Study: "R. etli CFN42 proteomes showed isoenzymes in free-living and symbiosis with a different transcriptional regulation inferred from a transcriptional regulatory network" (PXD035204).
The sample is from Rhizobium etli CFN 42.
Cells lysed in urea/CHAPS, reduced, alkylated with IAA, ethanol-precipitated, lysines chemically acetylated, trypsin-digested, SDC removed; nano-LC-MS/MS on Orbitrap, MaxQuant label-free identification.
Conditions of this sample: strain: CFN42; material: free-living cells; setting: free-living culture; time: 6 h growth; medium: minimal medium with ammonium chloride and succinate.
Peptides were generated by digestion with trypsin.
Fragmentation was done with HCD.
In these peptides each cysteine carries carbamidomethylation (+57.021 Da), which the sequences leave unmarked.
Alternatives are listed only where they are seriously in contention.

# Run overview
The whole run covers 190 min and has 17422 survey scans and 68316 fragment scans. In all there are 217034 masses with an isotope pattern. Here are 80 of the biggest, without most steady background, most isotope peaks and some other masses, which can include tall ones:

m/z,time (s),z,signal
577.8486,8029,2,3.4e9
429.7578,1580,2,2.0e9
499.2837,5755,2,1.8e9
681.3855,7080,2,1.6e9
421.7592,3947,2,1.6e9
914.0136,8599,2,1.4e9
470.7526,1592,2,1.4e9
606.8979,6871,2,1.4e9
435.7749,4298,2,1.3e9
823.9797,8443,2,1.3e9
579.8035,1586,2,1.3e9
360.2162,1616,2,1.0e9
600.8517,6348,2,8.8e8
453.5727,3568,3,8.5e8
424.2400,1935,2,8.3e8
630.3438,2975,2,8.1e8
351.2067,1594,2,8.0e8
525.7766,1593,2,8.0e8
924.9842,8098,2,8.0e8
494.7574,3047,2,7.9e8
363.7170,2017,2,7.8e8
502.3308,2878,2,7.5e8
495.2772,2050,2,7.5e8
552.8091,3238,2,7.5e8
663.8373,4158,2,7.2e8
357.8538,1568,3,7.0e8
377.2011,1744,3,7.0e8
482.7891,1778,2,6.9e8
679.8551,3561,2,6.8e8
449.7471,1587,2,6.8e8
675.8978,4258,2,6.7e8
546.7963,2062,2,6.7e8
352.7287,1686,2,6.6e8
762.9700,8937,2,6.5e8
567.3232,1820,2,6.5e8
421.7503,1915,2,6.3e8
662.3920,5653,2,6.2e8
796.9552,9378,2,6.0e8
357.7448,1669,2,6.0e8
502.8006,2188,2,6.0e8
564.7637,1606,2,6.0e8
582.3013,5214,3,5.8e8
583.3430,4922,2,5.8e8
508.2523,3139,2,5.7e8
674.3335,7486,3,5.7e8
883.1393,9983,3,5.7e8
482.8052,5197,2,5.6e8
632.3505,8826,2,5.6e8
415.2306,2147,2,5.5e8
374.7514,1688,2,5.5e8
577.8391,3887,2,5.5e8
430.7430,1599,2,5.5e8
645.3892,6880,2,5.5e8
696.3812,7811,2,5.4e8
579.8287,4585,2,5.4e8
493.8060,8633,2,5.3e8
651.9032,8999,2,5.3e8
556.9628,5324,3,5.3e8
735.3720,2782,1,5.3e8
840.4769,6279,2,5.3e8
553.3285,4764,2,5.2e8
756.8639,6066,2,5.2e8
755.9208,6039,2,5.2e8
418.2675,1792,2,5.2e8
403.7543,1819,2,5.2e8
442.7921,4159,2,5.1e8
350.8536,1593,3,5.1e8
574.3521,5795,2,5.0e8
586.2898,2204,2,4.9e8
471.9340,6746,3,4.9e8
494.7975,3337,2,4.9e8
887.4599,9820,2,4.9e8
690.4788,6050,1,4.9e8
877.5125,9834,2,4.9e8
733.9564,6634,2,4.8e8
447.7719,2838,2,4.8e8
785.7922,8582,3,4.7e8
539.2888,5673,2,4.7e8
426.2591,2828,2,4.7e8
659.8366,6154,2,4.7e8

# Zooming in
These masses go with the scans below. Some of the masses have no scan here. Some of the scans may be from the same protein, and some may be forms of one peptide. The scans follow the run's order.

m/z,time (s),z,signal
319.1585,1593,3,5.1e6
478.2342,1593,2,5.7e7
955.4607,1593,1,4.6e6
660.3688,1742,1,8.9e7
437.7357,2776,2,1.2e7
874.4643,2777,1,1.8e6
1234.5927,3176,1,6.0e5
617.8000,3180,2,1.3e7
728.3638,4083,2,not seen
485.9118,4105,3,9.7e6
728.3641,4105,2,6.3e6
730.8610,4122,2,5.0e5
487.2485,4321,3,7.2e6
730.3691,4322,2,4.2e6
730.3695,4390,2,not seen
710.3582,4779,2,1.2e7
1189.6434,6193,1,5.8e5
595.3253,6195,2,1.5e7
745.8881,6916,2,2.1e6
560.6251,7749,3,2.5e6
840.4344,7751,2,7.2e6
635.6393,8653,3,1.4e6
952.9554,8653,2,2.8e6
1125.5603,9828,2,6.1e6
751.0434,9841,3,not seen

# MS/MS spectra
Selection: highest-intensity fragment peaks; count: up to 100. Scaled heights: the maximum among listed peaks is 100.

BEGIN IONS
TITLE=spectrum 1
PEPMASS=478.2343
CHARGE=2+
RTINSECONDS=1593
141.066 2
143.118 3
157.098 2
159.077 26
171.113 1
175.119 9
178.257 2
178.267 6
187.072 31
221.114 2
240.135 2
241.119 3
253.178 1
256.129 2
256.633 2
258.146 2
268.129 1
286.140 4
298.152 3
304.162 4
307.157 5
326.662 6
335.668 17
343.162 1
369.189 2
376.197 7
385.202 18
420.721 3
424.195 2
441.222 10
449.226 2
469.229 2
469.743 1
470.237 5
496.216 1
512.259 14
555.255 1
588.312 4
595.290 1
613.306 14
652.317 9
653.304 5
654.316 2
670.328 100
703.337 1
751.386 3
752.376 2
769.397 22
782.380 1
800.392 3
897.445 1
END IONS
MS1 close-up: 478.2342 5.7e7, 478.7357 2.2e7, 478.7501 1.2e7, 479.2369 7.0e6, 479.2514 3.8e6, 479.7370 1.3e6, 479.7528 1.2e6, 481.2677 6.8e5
Leading candidate: DAVGTAHER 0.99
From: Hypothetical conserved protein (RHE_CH02340, Q2K7R6)
Ion assignments: 143.118 is int. AV-CO, 157.098 is int. VG, 159.077 is a2, 171.113 is int. AV, 175.119 is y1, 187.072 is b2, 256.633 is y4++, 258.146 is a3, 268.129 is b3-H2O, 286.140 is b3, 298.152 is y5-H2O++, 304.162 is y2, 307.157 is y5++, 335.668 is y6++, 343.162 is b4, 376.197 is y7-H2O++, 385.202 is y7++, 420.721 is y8++, 424.195 is y3-NH3, 441.222 is y3, 469.229 is p-H2O++, 512.259 is y4, 595.290 is y5-H2O, 613.306 is y5, 653.304 is y6-NH3, 670.328 is y6, 751.386 is y7-H2O, 752.376 is y7-NH3, 769.397 is y7
Probably co-isolated: RPDGEVQR (2+), giving 369.189 is b3, 555.255 is b5, 588.312 is y5, 703.337 is y6, 782.380 is b7, 800.392 is y7

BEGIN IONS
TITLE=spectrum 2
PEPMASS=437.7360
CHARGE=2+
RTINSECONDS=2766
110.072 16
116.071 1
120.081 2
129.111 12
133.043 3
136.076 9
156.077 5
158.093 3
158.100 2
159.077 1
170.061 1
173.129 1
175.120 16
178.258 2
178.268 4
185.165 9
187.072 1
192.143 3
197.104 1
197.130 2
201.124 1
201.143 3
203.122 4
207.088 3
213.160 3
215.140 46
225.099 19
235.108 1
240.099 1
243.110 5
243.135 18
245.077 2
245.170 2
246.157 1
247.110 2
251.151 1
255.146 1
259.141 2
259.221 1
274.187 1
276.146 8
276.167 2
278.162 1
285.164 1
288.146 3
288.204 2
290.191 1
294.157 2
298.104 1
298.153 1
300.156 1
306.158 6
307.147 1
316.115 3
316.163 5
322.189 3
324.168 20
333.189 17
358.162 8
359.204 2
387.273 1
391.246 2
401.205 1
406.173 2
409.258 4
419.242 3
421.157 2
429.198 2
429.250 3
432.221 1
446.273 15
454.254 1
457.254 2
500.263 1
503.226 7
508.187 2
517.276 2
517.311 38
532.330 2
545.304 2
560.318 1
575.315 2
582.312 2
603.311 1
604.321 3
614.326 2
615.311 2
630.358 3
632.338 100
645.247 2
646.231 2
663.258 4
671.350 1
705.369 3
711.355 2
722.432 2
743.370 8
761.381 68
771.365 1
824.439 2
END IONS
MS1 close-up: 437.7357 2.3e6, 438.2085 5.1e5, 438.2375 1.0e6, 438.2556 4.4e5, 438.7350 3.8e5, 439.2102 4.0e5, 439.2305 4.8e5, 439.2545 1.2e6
Leading candidate: IEDALGTR 0.99
From: Hypothetical conserved protein (RHE_CH02340, Q2K7R6)
Ion assignments: 158.093 is y1-NH3, 159.077 is int. GT, 175.120 is y1, 187.072 is int. DA, 215.140 is a2, 243.135 is b2, 245.077 is int. ED, 259.141 is y2-NH3, 276.167 is y2, 298.104 is int. EDA-H2O, 300.156 is int. DAL, 316.115 is int. EDA, 316.163 is y3-NH3, 333.189 is y3, 358.162 is b3, 401.205 is a4, 429.198 is b4, 429.250 is y4-NH3, 446.273 is y4, 517.311 is y5, 614.326 is y6-H2O, 615.311 is y6-NH3, 632.338 is y6, 743.370 is y7-H2O, 761.381 is y7

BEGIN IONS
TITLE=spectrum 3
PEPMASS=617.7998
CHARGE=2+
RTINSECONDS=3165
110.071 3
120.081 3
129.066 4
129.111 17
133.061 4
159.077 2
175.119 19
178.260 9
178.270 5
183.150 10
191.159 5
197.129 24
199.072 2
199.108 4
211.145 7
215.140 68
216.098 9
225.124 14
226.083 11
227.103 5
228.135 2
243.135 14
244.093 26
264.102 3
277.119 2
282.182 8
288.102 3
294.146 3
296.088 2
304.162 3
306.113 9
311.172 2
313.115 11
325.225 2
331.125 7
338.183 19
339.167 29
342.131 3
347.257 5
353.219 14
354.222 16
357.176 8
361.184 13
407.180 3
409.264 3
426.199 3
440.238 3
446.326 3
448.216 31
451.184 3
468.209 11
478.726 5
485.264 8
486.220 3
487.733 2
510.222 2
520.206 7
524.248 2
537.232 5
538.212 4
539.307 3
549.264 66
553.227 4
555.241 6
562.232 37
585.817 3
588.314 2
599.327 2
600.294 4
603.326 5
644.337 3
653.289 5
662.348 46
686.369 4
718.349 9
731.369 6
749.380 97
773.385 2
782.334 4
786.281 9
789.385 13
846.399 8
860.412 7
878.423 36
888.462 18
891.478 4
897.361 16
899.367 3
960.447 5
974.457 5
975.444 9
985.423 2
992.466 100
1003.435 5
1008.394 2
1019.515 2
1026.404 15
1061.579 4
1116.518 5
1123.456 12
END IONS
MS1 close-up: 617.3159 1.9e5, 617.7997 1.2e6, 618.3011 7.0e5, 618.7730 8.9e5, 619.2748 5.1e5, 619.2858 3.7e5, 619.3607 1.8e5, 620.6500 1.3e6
Leading candidate: EINESLTSGER 0.99
From: Hypothetical conserved protein (RHE_CH02340, Q2K7R6)
Ion assignments: 175.119 is y1, 215.140 is a2, 216.098 is int. NE-CO, 225.124 is b2-H2O, 226.083 is int. NE-H2O, 228.135 is int. IN, 243.135 is b2, 244.093 is int. NE, 304.162 is y2, 313.115 is int. NES-H2O, 331.125 is int. NES, 339.167 is b3-H2O, 357.176 is b3, 361.184 is y3, 448.216 is y4, 468.209 is b4-H2O, 486.220 is b4, 487.733 is y9-H2O++, 549.264 is y5, 555.241 is b5-H2O, 644.337 is y6-H2O, 662.348 is y6, 731.369 is y7-H2O, 749.380 is y7, 860.412 is y8-H2O, 878.423 is y8, 974.457 is y9-H2O, 975.444 is y9-NH3, 992.466 is y9

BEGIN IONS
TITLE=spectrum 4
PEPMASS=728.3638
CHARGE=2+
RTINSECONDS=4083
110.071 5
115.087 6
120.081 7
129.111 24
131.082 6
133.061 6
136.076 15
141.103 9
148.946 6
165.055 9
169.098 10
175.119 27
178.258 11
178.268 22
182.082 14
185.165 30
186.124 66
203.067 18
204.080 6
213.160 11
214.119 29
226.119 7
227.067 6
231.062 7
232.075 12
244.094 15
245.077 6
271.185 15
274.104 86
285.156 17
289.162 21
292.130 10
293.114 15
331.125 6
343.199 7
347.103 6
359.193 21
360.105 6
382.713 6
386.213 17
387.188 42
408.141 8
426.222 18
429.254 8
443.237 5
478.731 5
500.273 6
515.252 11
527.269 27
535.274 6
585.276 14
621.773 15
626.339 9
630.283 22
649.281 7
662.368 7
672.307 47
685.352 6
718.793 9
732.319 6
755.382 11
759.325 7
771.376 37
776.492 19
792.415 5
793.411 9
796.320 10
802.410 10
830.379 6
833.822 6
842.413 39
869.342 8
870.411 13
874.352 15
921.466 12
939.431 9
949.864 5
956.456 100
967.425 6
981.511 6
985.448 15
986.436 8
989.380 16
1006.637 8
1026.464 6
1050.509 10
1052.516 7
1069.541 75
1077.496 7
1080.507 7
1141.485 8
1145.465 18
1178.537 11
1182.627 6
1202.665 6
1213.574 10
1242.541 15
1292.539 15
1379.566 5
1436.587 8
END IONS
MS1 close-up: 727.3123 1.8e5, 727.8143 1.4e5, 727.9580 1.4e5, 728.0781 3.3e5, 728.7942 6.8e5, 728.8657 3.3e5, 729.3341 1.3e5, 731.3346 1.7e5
Leading candidate: SDAIINAVSGTHDR 0.99
From: Hypothetical conserved protein (RHE_CH02340, Q2K7R6)
Ion assignments: 110.071 is immonium H, 175.119 is y1, 203.067 is b2, 274.104 is b3, 285.156 is int. NAV, 359.193 is a4, 387.188 is b4, 478.731 is y9++, 500.273 is b5, 535.274 is y10++, 585.276 is y5, 672.307 is y6, 685.352 is b7, 771.376 is y7, 842.413 is y8, 939.431 is y9-NH3, 956.456 is y9, 1052.516 is y10-NH3, 1069.541 is y10, 1182.627 is y11

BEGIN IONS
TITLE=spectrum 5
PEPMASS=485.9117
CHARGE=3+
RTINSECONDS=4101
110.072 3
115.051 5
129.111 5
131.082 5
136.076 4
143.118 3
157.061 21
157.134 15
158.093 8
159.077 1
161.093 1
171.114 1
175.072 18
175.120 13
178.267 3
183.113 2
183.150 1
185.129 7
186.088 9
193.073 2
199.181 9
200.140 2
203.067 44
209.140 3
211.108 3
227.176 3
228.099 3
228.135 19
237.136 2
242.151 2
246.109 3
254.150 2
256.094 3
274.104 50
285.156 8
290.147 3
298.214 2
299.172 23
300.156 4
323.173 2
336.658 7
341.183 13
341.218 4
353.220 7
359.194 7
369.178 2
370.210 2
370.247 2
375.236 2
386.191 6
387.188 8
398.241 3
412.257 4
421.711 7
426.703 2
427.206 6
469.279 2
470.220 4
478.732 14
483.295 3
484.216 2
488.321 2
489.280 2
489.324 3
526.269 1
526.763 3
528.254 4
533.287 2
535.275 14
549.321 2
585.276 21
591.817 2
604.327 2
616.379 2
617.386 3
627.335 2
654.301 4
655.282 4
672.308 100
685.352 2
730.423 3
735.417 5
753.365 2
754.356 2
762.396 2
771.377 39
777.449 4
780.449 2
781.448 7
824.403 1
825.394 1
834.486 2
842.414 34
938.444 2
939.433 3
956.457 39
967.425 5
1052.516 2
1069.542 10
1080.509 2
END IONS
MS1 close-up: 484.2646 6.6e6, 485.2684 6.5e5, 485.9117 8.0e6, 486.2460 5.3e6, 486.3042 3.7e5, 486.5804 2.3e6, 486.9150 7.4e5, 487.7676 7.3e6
Same neutral mass as scan 4, in a different charge state and at about the same time. Shared peaks include scan 4's y5, y6, y7, y8, y9, y9++, y10 and y10++.
Leading candidate: SDAIINAVSGTHDR 0.99
From: Hypothetical conserved protein (RHE_CH02340, Q2K7R6)
Ion assignments: 110.072 is immonium H, 131.082 is int. GT-CO, 143.118 is int. AV-CO, 157.134 is int. AI-CO, 158.093 is y1-NH3, 159.077 is int. GT, 171.114 is int. AV, 175.072 is a2, 175.120 is y1, 185.129 is int. AI, 186.088 is int. NA, 199.181 is int. II-CO, 200.140 is int. IN-CO, 203.067 is b2, 227.176 is int. II, 228.135 is int. IN, 246.109 is a3, 256.094 is b3-H2O, 274.104 is b3, 285.156 is int. NAV, 290.147 is y2, 298.214 is int. AII, 299.172 is int. INA, 300.156 is int. DAI, 336.658 is y6++, 341.218 is int. IIN, 359.194 is a4, 369.178 is b4-H2O, 386.191 is y7++, 387.188 is b4, 398.241 is int. INAV, 412.257 is int. AIIN, 421.711 is y8++, 427.206 is y3, 470.220 is y9-NH3++, 478.732 is y9++, 526.269 is y10-H2O++, 526.763 is y10-NH3++, 528.254 is y4, 535.275 is y10++, 585.276 is y5, 591.817 is y11++, 627.335 is y12++, 654.301 is y6-H2O, 655.282 is y6-NH3, 672.308 is y6, 685.352 is b7, 753.365 is y7-H2O, 754.356 is y7-NH3, 771.377 is y7, 824.403 is y8-H2O, 825.394 is y8-NH3, 842.414 is y8, 938.444 is y9-H2O, 939.433 is y9-NH3, 956.457 is y9, 1052.516 is y10-NH3, 1069.542 is y10

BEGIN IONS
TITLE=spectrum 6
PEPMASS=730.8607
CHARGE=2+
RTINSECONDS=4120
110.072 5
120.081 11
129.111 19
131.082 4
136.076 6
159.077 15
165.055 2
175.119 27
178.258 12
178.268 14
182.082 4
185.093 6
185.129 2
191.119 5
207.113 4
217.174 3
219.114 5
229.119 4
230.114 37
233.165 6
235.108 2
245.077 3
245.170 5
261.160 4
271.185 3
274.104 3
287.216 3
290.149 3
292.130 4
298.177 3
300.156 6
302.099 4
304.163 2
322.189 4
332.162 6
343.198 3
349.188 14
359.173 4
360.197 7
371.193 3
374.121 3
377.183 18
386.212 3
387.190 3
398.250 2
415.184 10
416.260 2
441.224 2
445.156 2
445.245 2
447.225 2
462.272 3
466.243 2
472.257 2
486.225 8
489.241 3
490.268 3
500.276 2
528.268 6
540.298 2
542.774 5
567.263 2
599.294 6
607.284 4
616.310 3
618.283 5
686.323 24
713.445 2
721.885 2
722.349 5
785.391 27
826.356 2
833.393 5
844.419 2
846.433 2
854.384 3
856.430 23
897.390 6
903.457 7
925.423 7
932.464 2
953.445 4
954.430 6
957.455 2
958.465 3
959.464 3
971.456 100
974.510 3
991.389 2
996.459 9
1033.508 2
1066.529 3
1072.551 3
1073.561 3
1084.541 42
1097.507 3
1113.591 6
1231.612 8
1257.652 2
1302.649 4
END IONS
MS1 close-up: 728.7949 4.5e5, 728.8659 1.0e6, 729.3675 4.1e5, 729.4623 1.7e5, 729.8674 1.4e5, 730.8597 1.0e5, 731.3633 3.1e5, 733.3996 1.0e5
Leading candidate: SAAFLDAVSGTHER 0.99
From: Hypothetical conserved protein (RHE_CH02340, Q2K7R6) (or a close relative)
Ion assignments: 110.072 is immonium H, 120.081 is immonium F, 131.082 is a2, 159.077 is b2, 175.119 is y1, 191.119 is int. AF-CO, 219.114 is int. AF, 229.119 is int. LD, 230.114 is b3, 233.165 is int. FL-CO, 261.160 is int. FL, 290.149 is int. AAF, 300.156 is int. LDA, 304.163 is y2, 349.188 is a4, 359.173 is b4-H2O, 377.183 is b4, 441.224 is y3, 447.225 is int. AFLD, 462.272 is a5, 472.257 is b5-H2O, 490.268 is b5, 542.774 is y10++, 599.294 is y5, 616.310 is y11++, 686.323 is y6, 722.349 is p-NH3++, 785.391 is y7, 844.419 is b9-H2O, 856.430 is y8, 953.445 is y9-H2O, 954.430 is y9-NH3, 971.456 is y9, 1066.529 is y10-H2O, 1084.541 is y10, 1231.612 is y11, 1302.649 is y12

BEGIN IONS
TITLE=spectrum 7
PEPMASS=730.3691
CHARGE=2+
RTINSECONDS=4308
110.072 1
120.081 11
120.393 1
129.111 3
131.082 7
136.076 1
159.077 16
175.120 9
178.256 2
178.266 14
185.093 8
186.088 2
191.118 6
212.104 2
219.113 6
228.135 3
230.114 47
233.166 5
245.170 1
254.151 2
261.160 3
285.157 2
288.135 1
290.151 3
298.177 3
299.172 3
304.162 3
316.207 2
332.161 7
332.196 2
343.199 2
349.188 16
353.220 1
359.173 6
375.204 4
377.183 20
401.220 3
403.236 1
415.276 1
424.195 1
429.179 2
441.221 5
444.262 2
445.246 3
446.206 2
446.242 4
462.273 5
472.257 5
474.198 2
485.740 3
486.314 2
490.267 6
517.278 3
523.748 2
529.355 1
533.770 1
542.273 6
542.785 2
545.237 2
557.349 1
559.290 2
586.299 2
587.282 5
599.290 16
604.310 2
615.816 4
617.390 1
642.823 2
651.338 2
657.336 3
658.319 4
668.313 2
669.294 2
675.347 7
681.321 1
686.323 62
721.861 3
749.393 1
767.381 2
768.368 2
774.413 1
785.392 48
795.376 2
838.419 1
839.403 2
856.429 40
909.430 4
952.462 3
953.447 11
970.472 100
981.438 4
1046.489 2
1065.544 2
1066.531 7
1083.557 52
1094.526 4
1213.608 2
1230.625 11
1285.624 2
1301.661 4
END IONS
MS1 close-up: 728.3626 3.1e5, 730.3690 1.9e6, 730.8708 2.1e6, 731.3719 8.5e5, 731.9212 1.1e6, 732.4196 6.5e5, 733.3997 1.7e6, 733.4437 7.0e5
Leading candidate: SAAFLNAVSGTHER 0.99
From: Hypothetical conserved protein (RHE_CH02340, Q2K7R6)
Ion assignments: 110.072 is immonium H, 120.081 is immonium F, 131.082 is a2, 159.077 is b2, 175.120 is y1, 186.088 is int. NA, 191.118 is int. AF-CO, 212.104 is b3-H2O, 219.113 is int. AF, 228.135 is int. LN, 230.114 is b3, 233.166 is int. FL-CO, 261.160 is int. FL, 285.157 is int. NAV, 290.151 is int. AAF, 299.172 is int. LNA, 304.162 is y2, 332.196 is int. AFL, 349.188 is a4, 359.173 is b4-H2O, 375.204 is int. FLN, 377.183 is b4, 403.236 is int. AAFL, 424.195 is y3-NH3, 441.221 is y3, 446.242 is int. AFLN, 462.273 is a5, 472.257 is b5-H2O, 485.740 is y9++, 490.267 is b5, 533.770 is y10-NH3++, 542.273 is y4, 586.299 is b6-H2O, 587.282 is b6-NH3, 599.290 is y5, 604.310 is b6, 615.816 is y11++, 642.823 is y12-NH3++, 651.338 is y12++, 657.336 is b7-H2O, 658.319 is b7-NH3, 668.313 is y6-H2O, 669.294 is y6-NH3, 675.347 is b7, 686.323 is y6, 721.861 is p-NH3++, 767.381 is y7-H2O, 768.368 is y7-NH3, 774.413 is b8, 785.392 is y7, 838.419 is y8-H2O, 839.403 is y8-NH3, 856.429 is y8, 952.462 is y9-H2O, 953.447 is y9-NH3, 970.472 is y9, 1065.544 is y10-H2O, 1066.531 is y10-NH3, 1083.557 is y10, 1213.608 is y11-NH3, 1230.625 is y11, 1285.624 is b13, 1301.661 is y12

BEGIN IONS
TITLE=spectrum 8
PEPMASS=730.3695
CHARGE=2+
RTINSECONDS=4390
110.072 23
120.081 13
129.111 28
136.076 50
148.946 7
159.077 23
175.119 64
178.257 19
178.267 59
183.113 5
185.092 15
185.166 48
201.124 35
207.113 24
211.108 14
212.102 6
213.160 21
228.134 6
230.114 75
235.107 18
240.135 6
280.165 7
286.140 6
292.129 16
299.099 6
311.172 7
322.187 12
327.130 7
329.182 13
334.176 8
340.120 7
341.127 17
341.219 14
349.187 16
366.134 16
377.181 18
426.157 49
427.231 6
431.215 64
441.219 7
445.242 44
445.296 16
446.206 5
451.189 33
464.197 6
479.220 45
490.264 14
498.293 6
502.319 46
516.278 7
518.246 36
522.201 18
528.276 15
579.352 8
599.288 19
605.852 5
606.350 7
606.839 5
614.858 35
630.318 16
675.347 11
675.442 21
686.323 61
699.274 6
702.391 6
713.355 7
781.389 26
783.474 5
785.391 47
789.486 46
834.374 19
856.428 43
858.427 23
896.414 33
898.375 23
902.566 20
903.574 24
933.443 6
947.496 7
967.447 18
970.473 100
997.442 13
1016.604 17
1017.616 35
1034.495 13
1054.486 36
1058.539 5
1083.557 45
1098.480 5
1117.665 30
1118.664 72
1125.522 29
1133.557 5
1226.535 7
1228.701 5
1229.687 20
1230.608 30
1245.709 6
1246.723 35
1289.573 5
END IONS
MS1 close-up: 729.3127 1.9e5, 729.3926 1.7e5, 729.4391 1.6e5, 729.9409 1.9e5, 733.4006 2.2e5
The same precursor as scan 7. The peaks in common include that scan's y1, y3, y5, y6, y7, y8, y9 and y10.
Leading candidate: SAAFLNAVSGTHER 0.99
From: Hypothetical conserved protein (RHE_CH02340, Q2K7R6)
Ion assignments: 110.072 is immonium H, 120.081 is immonium F, 159.077 is b2, 175.119 is y1, 212.102 is b3-H2O, 230.114 is b3, 349.187 is a4, 377.181 is b4, 441.219 is y3, 490.264 is b5, 599.288 is y5, 675.347 is b7, 686.323 is y6, 785.391 is y7, 856.428 is y8, 970.473 is y9, 1083.557 is y10
Probably co-isolated: VAYASADGAYSVER (2+), giving 334.176 is b3, 781.389 is y7, 896.414 is y8, 967.447 is y9, 1054.486 is y10, 1125.522 is y11

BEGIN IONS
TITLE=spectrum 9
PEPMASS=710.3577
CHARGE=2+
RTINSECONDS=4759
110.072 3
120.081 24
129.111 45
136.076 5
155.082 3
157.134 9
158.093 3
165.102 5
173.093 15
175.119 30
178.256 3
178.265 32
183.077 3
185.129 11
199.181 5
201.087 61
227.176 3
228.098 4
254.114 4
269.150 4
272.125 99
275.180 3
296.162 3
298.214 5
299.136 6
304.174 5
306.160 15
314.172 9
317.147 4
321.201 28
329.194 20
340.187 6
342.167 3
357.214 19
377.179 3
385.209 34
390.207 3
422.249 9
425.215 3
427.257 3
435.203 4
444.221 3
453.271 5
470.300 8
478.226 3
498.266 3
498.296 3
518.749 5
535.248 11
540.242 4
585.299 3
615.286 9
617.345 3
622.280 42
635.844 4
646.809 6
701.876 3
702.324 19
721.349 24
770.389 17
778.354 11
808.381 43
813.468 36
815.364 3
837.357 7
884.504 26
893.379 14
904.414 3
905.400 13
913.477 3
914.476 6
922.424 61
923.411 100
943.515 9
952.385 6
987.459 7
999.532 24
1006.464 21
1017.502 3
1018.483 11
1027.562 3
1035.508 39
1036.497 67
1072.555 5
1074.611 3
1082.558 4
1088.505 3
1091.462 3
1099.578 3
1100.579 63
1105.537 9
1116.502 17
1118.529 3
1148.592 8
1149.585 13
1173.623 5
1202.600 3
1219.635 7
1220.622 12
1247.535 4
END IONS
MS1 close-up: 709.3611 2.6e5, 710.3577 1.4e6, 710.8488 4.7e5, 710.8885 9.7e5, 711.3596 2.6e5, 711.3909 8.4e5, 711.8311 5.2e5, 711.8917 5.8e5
Leading candidate: AEALLNSVSGTSDR 0.99
From: Hypothetical conserved protein (RHE_CH02340, Q2K7R6)
Ion assignments: 158.093 is y1-NH3, 173.093 is a2, 175.119 is y1, 183.077 is b2-H2O, 201.087 is b2, 254.114 is b3-H2O, 272.125 is b3, 298.214 is int. ALL, 357.214 is a4, 377.179 is y3, 385.209 is b4, 427.257 is int. EALL, 470.300 is a5, 478.226 is y4, 498.296 is b5, 535.248 is y5, 622.280 is y6, 721.349 is y7, 808.381 is y8, 904.414 is y9-H2O, 905.400 is y9-NH3, 922.424 is y9, 1017.502 is y10-H2O, 1018.483 is y10-NH3, 1035.508 is y10, 1148.592 is y11, 1202.600 is y12-NH3, 1219.635 is y12
Probably co-isolated: EALRDAMAEEMR (2+), giving 306.160 is y2, 314.172 is b3, 435.203 is y3, 585.299 is b5, 837.357 is y7, 952.385 is y8, 987.459 is b9, 1116.502 is b10, 1247.535 is b11

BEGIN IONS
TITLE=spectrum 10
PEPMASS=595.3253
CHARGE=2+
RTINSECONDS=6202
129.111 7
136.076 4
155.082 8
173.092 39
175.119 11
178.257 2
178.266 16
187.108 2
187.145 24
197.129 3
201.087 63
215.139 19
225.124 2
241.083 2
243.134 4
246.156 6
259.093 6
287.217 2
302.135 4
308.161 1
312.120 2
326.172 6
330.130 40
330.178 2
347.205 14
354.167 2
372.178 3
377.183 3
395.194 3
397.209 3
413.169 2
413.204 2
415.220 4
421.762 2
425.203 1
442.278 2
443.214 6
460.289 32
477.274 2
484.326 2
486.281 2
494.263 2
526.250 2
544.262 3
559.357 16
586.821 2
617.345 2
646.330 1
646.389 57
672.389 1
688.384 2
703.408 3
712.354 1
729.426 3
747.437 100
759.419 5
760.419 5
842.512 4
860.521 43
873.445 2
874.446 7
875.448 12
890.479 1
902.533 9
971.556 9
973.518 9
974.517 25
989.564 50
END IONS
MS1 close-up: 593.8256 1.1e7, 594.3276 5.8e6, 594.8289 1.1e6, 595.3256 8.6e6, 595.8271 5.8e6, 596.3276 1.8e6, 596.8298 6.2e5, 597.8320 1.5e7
Leading candidate: AEELTSVLTAR 0.99
From: Hypothetical conserved protein (RHE_CH02340, Q2K7R6)
Ion assignments: 173.092 is a2, 175.119 is y1, 187.108 is int. SV, 187.145 is int. LT-CO, 197.129 is int. LT-H2O, 201.087 is b2, 215.139 is int. LT, 225.124 is int. EL-H2O, 241.083 is int. EE-H2O, 243.134 is int. EL, 246.156 is y2, 259.093 is int. EE, 302.135 is a3, 312.120 is b3-H2O, 330.130 is b3, 330.178 is y3-NH3, 347.205 is y3, 354.167 is int. EEL-H2O, 372.178 is int. EEL, 415.220 is a4, 421.762 is y8-H2O++, 425.203 is b4-H2O, 442.278 is y4-H2O, 443.214 is b4, 460.289 is y4, 486.281 is y9-H2O++, 526.250 is b5-H2O, 544.262 is b5, 559.357 is y5, 646.389 is y6, 712.354 is b7-H2O, 729.426 is y7-H2O, 747.437 is y7, 842.512 is y8-H2O, 860.521 is y8, 971.556 is y9-H2O, 989.564 is y9

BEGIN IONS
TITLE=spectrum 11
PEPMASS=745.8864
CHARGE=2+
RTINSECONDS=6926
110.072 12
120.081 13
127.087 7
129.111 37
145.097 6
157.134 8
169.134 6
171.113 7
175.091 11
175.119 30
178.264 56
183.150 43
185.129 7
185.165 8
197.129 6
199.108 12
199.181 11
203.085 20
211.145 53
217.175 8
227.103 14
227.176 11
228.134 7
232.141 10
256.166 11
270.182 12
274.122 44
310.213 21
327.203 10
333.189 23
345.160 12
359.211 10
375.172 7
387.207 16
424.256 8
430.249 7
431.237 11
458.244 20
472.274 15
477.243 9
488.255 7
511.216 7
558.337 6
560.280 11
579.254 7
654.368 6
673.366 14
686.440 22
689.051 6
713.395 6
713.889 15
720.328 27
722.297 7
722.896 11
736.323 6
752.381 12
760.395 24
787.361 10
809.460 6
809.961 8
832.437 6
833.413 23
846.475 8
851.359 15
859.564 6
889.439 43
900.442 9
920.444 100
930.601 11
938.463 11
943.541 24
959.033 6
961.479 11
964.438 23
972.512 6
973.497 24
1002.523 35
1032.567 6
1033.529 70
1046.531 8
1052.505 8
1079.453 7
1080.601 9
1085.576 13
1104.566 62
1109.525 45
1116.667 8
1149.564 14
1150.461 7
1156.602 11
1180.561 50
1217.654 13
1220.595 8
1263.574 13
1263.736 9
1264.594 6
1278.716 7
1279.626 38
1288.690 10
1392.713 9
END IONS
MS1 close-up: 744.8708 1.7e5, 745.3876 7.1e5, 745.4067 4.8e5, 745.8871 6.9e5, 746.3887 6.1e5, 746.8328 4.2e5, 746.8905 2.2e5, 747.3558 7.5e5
Leading candidate: AMALAISLNESQSR 0.99
From: Hypothetical conserved protein (RHE_CH02340, Q2K7R6)
Ion assignments: 175.091 is a2, 175.119 is y1, 203.085 is b2, 256.166 is int. ALA, 274.122 is b3, 359.211 is a4, 387.207 is b4, 430.249 is a5, 458.244 is b5, 477.243 is y4, 720.328 is y6, 833.413 is y7, 920.444 is y8, 1033.529 is y9, 1104.566 is y10, 1217.654 is y11, 1288.690 is y12
Probably co-isolated: IGVAM(ox)IESLEAQGR (2+), giving 171.113 is b2, 232.141 is y2, 270.182 is b3, 431.237 is y4, 488.255 is b5, 560.280 is y5, 673.366 is y6, 760.395 is y7, 889.439 is y8, 1002.523 is y9, 1149.564 is y10, 1220.595 is y11

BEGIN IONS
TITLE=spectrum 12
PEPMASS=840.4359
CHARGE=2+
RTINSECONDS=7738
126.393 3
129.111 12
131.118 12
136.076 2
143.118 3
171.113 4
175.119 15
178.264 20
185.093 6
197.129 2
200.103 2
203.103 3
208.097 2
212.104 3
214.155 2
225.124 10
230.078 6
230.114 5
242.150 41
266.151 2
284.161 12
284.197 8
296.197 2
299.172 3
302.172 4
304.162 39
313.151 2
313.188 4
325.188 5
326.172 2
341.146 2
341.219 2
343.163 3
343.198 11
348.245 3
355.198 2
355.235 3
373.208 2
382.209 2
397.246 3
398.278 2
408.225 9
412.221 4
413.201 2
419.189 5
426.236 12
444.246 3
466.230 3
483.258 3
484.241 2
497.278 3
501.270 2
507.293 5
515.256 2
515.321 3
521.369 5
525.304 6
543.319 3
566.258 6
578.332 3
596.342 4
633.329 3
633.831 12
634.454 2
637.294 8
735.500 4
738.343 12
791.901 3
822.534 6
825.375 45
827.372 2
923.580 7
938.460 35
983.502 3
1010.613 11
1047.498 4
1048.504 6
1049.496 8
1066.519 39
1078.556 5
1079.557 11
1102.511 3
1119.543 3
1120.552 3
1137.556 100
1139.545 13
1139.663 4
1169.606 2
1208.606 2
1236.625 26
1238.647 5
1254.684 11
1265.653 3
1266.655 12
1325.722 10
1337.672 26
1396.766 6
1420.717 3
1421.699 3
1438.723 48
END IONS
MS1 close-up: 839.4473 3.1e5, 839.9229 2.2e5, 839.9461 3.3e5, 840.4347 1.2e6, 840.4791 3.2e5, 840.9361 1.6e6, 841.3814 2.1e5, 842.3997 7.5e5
Leading candidate: LQTTVAQLSTAFDER 0.99
From: Hypothetical conserved protein (RHE_CH02340, Q2K7R6)
Ion assignments: 143.118 is int. VA-CO, 171.113 is int. VA, 175.119 is y1, 185.093 is int. TT-H2O, 200.103 is int. AQ, 203.103 is int. TT, 212.104 is int. QT-H2O, 214.155 is a2, 225.124 is b2-NH3, 230.114 is int. QT, 242.150 is b2, 284.161 is int. TTV-H2O, 299.172 is int. VAQ, 302.172 is int. TTV, 304.162 is y2, 313.188 is int. AQL, 325.188 is b3-H2O, 326.172 is b3-NH3, 343.198 is b3, 373.208 is int. TTVA, 419.189 is y3, 426.236 is b4-H2O, 444.246 is b4, 515.321 is a5, 525.304 is b5-H2O, 543.319 is b5, 566.258 is y4, 596.342 is b6-H2O, 637.294 is y5, 738.343 is y6, 825.375 is y7, 938.460 is y8, 1048.504 is y9-H2O, 1049.496 is y9-NH3, 1066.519 is y9, 1119.543 is y10-H2O, 1120.552 is y10-H2O isotope, 1137.556 is y10, 1236.625 is y11, 1337.672 is y12, 1420.717 is y13-H2O, 1421.699 is y13-NH3, 1438.723 is y13

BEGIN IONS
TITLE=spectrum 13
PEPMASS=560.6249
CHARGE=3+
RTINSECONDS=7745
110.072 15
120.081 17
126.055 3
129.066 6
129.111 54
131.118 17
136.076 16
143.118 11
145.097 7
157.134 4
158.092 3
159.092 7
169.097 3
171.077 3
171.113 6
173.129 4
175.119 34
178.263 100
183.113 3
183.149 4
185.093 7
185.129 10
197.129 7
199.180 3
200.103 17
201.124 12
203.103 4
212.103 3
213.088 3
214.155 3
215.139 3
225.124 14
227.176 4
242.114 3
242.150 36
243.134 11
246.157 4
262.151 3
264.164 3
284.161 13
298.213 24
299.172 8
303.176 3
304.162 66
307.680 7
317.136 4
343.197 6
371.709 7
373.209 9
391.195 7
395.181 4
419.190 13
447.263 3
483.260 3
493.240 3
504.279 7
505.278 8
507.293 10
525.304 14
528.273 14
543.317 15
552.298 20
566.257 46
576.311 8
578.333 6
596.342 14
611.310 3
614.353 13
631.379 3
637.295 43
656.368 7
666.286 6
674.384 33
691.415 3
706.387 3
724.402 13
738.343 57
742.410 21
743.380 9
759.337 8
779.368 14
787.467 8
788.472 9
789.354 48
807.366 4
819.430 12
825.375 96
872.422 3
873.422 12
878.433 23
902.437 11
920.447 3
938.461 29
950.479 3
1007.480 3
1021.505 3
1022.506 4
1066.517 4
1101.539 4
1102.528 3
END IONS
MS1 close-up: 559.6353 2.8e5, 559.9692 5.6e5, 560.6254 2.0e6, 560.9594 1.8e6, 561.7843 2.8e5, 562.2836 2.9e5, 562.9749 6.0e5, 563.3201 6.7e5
The same neutral mass as scan 12, in a different charge state and at about the same time. Recurring here: scan 12's y2, y3, y4, y5, y6, y7, y8 and y9.
Leading candidate: LQTTVAQLSTAFDER 0.99
From: Hypothetical conserved protein (RHE_CH02340, Q2K7R6)
Ion assignments: 120.081 is immonium F, 143.118 is int. VA-CO, 158.092 is y1-NH3, 171.113 is int. VA, 173.129 is int. TV-CO, 175.119 is y1, 183.113 is int. TV-H2O, 185.093 is int. TT-H2O, 200.103 is int. AQ, 201.124 is int. TV, 203.103 is int. TT, 214.155 is a2, 225.124 is b2-NH3, 242.150 is b2, 299.172 is int. VAQ, 304.162 is y2, 343.197 is b3, 373.209 is int. TTVA, 419.190 is y3, 525.304 is b5-H2O, 543.317 is b5, 566.257 is y4, 596.342 is b6-H2O, 614.353 is b6, 637.295 is y5, 724.402 is b7-H2O, 738.343 is y6, 742.410 is b7, 807.366 is y7-H2O, 825.375 is y7, 920.447 is y8-H2O, 938.461 is y8, 1066.517 is y9

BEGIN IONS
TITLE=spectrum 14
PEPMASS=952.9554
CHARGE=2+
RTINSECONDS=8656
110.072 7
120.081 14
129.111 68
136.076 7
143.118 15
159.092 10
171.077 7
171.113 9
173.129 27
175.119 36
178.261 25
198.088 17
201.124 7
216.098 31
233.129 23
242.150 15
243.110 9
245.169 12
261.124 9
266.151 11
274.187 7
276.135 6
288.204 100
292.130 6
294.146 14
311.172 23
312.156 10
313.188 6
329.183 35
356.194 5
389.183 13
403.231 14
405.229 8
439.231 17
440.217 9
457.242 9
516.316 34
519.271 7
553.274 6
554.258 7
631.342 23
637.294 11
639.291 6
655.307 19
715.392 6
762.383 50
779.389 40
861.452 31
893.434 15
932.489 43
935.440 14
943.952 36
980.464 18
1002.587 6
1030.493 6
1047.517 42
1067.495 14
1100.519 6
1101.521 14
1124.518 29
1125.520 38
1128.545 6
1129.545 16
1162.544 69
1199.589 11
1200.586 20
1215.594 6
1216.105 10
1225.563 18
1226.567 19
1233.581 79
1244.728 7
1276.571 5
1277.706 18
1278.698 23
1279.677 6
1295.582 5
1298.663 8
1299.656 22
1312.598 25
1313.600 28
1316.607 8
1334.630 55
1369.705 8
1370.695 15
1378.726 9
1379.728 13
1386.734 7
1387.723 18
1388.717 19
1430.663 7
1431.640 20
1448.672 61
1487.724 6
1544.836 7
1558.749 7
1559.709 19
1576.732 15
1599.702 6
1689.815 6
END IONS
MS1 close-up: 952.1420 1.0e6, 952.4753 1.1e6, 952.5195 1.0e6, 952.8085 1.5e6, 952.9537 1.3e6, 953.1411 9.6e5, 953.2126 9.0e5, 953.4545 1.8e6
Leading candidate: QSLQNTADDAVMDLDLR 0.99
From: Hypothetical conserved protein (RHE_CH02340, Q2K7R6)
Ion assignments: 143.118 is int. AV-CO, 171.113 is int. AV, 173.129 is int. SL-CO, 175.119 is y1, 198.088 is b2-H2O, 201.124 is int. SL, 216.098 is b2, 242.150 is int. LQ, 243.110 is int. QN, 288.204 is y2, 311.172 is b3-H2O, 312.156 is b3-NH3, 329.183 is b3, 356.194 is int. LQN, 403.231 is y3, 439.231 is b4-H2O, 440.217 is b4-NH3, 457.242 is b4, 516.316 is y4, 553.274 is b5-H2O, 554.258 is b5-NH3, 631.342 is y5, 655.307 is b6-NH3, 762.383 is y6, 861.452 is y7, 932.489 is y8, 943.952 is p-H2O++, 1030.493 is y9-NH3, 1047.517 is y9, 1125.520 is b11-H2O, 1162.544 is y10, 1233.581 is y11, 1316.607 is y12-H2O, 1334.630 is y12, 1430.663 is y13-H2O, 1431.640 is y13-NH3, 1448.672 is y13, 1559.709 is y14-NH3, 1576.732 is y14, 1599.702 is b15-H2O, 1689.815 is y15

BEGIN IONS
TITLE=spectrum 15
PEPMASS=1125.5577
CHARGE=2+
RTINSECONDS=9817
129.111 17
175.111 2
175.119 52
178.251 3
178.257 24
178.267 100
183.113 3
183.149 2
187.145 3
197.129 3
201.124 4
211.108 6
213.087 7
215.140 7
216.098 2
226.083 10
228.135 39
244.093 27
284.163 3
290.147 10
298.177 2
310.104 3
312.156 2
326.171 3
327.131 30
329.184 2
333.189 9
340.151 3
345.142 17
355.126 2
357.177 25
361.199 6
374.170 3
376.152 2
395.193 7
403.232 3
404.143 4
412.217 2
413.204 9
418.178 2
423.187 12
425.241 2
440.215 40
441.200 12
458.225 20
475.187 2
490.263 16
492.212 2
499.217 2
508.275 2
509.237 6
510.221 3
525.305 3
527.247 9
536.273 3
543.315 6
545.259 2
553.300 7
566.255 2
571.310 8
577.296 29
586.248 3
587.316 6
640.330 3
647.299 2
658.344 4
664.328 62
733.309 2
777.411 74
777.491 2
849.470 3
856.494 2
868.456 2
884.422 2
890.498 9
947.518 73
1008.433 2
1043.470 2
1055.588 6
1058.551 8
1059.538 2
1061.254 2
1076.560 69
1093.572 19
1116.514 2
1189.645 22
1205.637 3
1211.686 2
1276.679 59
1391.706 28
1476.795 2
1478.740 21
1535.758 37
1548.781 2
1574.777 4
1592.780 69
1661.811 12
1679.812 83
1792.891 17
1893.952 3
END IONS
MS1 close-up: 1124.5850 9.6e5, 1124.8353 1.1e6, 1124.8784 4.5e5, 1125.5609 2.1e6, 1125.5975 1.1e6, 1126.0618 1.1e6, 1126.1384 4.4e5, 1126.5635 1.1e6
Leading candidate: INETLSGGSDSIEGILSSSIDR 0.99
From: Hypothetical conserved protein (RHE_CH02340, Q2K7R6)
Ion assignments: 175.119 is y1, 183.113 is int. LS-H2O, 187.145 is int. TL-CO, 197.129 is int. TL-H2O, 201.124 is int. LS, 211.108 is b2-NH3, 215.140 is int. TL, 216.098 is int. NE-CO, 226.083 is int. NE-H2O, 228.135 is b2, 244.093 is int. NE, 290.147 is y2, 327.131 is int. NET-H2O, 329.184 is a3, 340.151 is b3-NH3, 345.142 is int. NET, 357.177 is b3, 403.232 is y3, 440.215 is b4-H2O, 441.200 is b4-NH3, 458.225 is b4, 490.263 is y4, 543.315 is a5, 553.300 is b5-H2O, 571.310 is b5, 577.296 is y5, 640.330 is b6-H2O, 647.299 is y6-NH3, 658.344 is b6, 664.328 is y6, 777.411 is y7, 890.498 is y8, 947.518 is y9, 1043.470 is b11-H2O, 1058.551 is y10-H2O, 1059.538 is y10-NH3, 1076.560 is y10, 1189.645 is y11, 1276.679 is y12, 1391.706 is y13, 1478.740 is y14, 1535.758 is y15, 1574.777 is y16-H2O, 1592.780 is y16, 1661.811 is y17-H2O, 1679.812 is y17, 1792.891 is y18, 1893.952 is y19

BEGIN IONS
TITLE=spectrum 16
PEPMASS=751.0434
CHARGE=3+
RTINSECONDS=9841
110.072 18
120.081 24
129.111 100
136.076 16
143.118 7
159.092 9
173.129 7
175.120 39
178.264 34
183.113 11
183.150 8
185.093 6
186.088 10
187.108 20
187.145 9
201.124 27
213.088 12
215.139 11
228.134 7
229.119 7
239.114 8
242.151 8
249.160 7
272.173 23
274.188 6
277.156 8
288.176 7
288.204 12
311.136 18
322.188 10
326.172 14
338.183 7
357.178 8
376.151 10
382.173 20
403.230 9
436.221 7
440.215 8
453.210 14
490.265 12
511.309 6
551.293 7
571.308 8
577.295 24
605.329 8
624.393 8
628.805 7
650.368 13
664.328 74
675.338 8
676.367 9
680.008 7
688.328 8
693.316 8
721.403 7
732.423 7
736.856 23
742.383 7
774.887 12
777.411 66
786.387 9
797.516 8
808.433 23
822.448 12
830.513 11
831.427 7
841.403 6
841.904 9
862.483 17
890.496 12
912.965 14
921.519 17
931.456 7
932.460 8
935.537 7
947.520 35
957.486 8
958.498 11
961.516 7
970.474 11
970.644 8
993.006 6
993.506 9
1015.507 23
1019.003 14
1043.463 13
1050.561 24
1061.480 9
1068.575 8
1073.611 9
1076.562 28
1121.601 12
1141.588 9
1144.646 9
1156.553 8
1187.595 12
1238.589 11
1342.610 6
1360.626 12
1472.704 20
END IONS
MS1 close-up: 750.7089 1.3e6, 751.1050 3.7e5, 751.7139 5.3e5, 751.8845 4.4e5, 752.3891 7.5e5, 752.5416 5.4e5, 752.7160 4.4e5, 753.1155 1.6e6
Leading candidate: INETLSGGSDSIEGILSSSIDR selected as M+1 0.99
From: Hypothetical conserved protein (RHE_CH02340, Q2K7R6)
Ion assignments: 175.120 is y1, 228.134 is b2, 357.178 is b3, 403.230 is y3, 440.215 is b4-H2O, 490.265 is y4, 571.308 is b5, 577.295 is y5, 664.328 is y6, 777.411 is y7, 841.403 is b9-H2O, 890.496 is y8, 947.520 is y9, 1043.463 is b11-H2O, 1061.480 is b11, 1076.562 is y10, 1156.553 is b12-H2O, 1342.610 is b14-H2O, 1360.626 is b14

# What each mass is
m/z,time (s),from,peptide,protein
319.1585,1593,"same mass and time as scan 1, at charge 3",DAVGTAHER,Hypothetical conserved protein (Q2K7R6)
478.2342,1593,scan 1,DAVGTAHER,Hypothetical conserved protein (Q2K7R6)
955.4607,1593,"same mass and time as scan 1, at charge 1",DAVGTAHER,Hypothetical conserved protein (Q2K7R6)
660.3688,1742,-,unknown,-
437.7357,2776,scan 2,IEDALGTR,Hypothetical conserved protein (Q2K7R6)
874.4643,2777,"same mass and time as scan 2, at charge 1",IEDALGTR,Hypothetical conserved protein (Q2K7R6)
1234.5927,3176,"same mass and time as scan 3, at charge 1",EINESLTSGER,Hypothetical conserved protein (Q2K7R6)
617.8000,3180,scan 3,EINESLTSGER,Hypothetical conserved protein (Q2K7R6)
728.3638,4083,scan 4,SDAIINAVSGTHDR,Hypothetical conserved protein (Q2K7R6)
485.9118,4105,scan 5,SDAIINAVSGTHDR,Hypothetical conserved protein (Q2K7R6)
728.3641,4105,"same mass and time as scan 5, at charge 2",SDAIINAVSGTHDR,Hypothetical conserved protein (Q2K7R6)
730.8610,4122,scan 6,SAAFLDAVSGTHER,Hypothetical conserved protein (Q2K7R6) (or a close relative)
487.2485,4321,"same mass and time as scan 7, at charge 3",SAAFLNAVSGTHER,Hypothetical conserved protein (Q2K7R6)
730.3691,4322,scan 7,SAAFLNAVSGTHER,Hypothetical conserved protein (Q2K7R6)
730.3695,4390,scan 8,SAAFLNAVSGTHER,Hypothetical conserved protein (Q2K7R6)
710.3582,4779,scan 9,AEALLNSVSGTSDR,Hypothetical conserved protein (Q2K7R6)
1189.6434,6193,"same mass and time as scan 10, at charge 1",AEELTSVLTAR,Hypothetical conserved protein (Q2K7R6)
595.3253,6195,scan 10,AEELTSVLTAR,Hypothetical conserved protein (Q2K7R6)
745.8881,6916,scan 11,AMALAISLNESQSR,Hypothetical conserved protein (Q2K7R6)
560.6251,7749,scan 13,LQTTVAQLSTAFDER,Hypothetical conserved protein (Q2K7R6)
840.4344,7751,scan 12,LQTTVAQLSTAFDER,Hypothetical conserved protein (Q2K7R6)
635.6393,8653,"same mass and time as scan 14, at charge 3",QSLQNTADDAVMDLDLR,Hypothetical conserved protein (Q2K7R6)
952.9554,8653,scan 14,QSLQNTADDAVMDLDLR,Hypothetical conserved protein (Q2K7R6)
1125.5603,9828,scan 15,INETLSGGSDSIEGILSSSIDR,Hypothetical conserved protein (Q2K7R6)
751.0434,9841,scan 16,INETLSGGSDSIEGILSSSIDR selected as M+1,Hypothetical conserved protein (Q2K7R6)

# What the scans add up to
- Scans 1, 2, 3, 4, 5, 6, 7, 8, 9, 10, 11, 12, 13, 14, 15 and 16: 12 peptides of Hypothetical conserved protein (RHE_CH02340, Q2K7R6). These scans cover residues 409-419, 445-461, 469-483, 509-530, 638-648, 654-662, 693-706, 715-728, 737-750 and 773-794 of its 2324 residues. 1 of the peptides could also come from a close relative.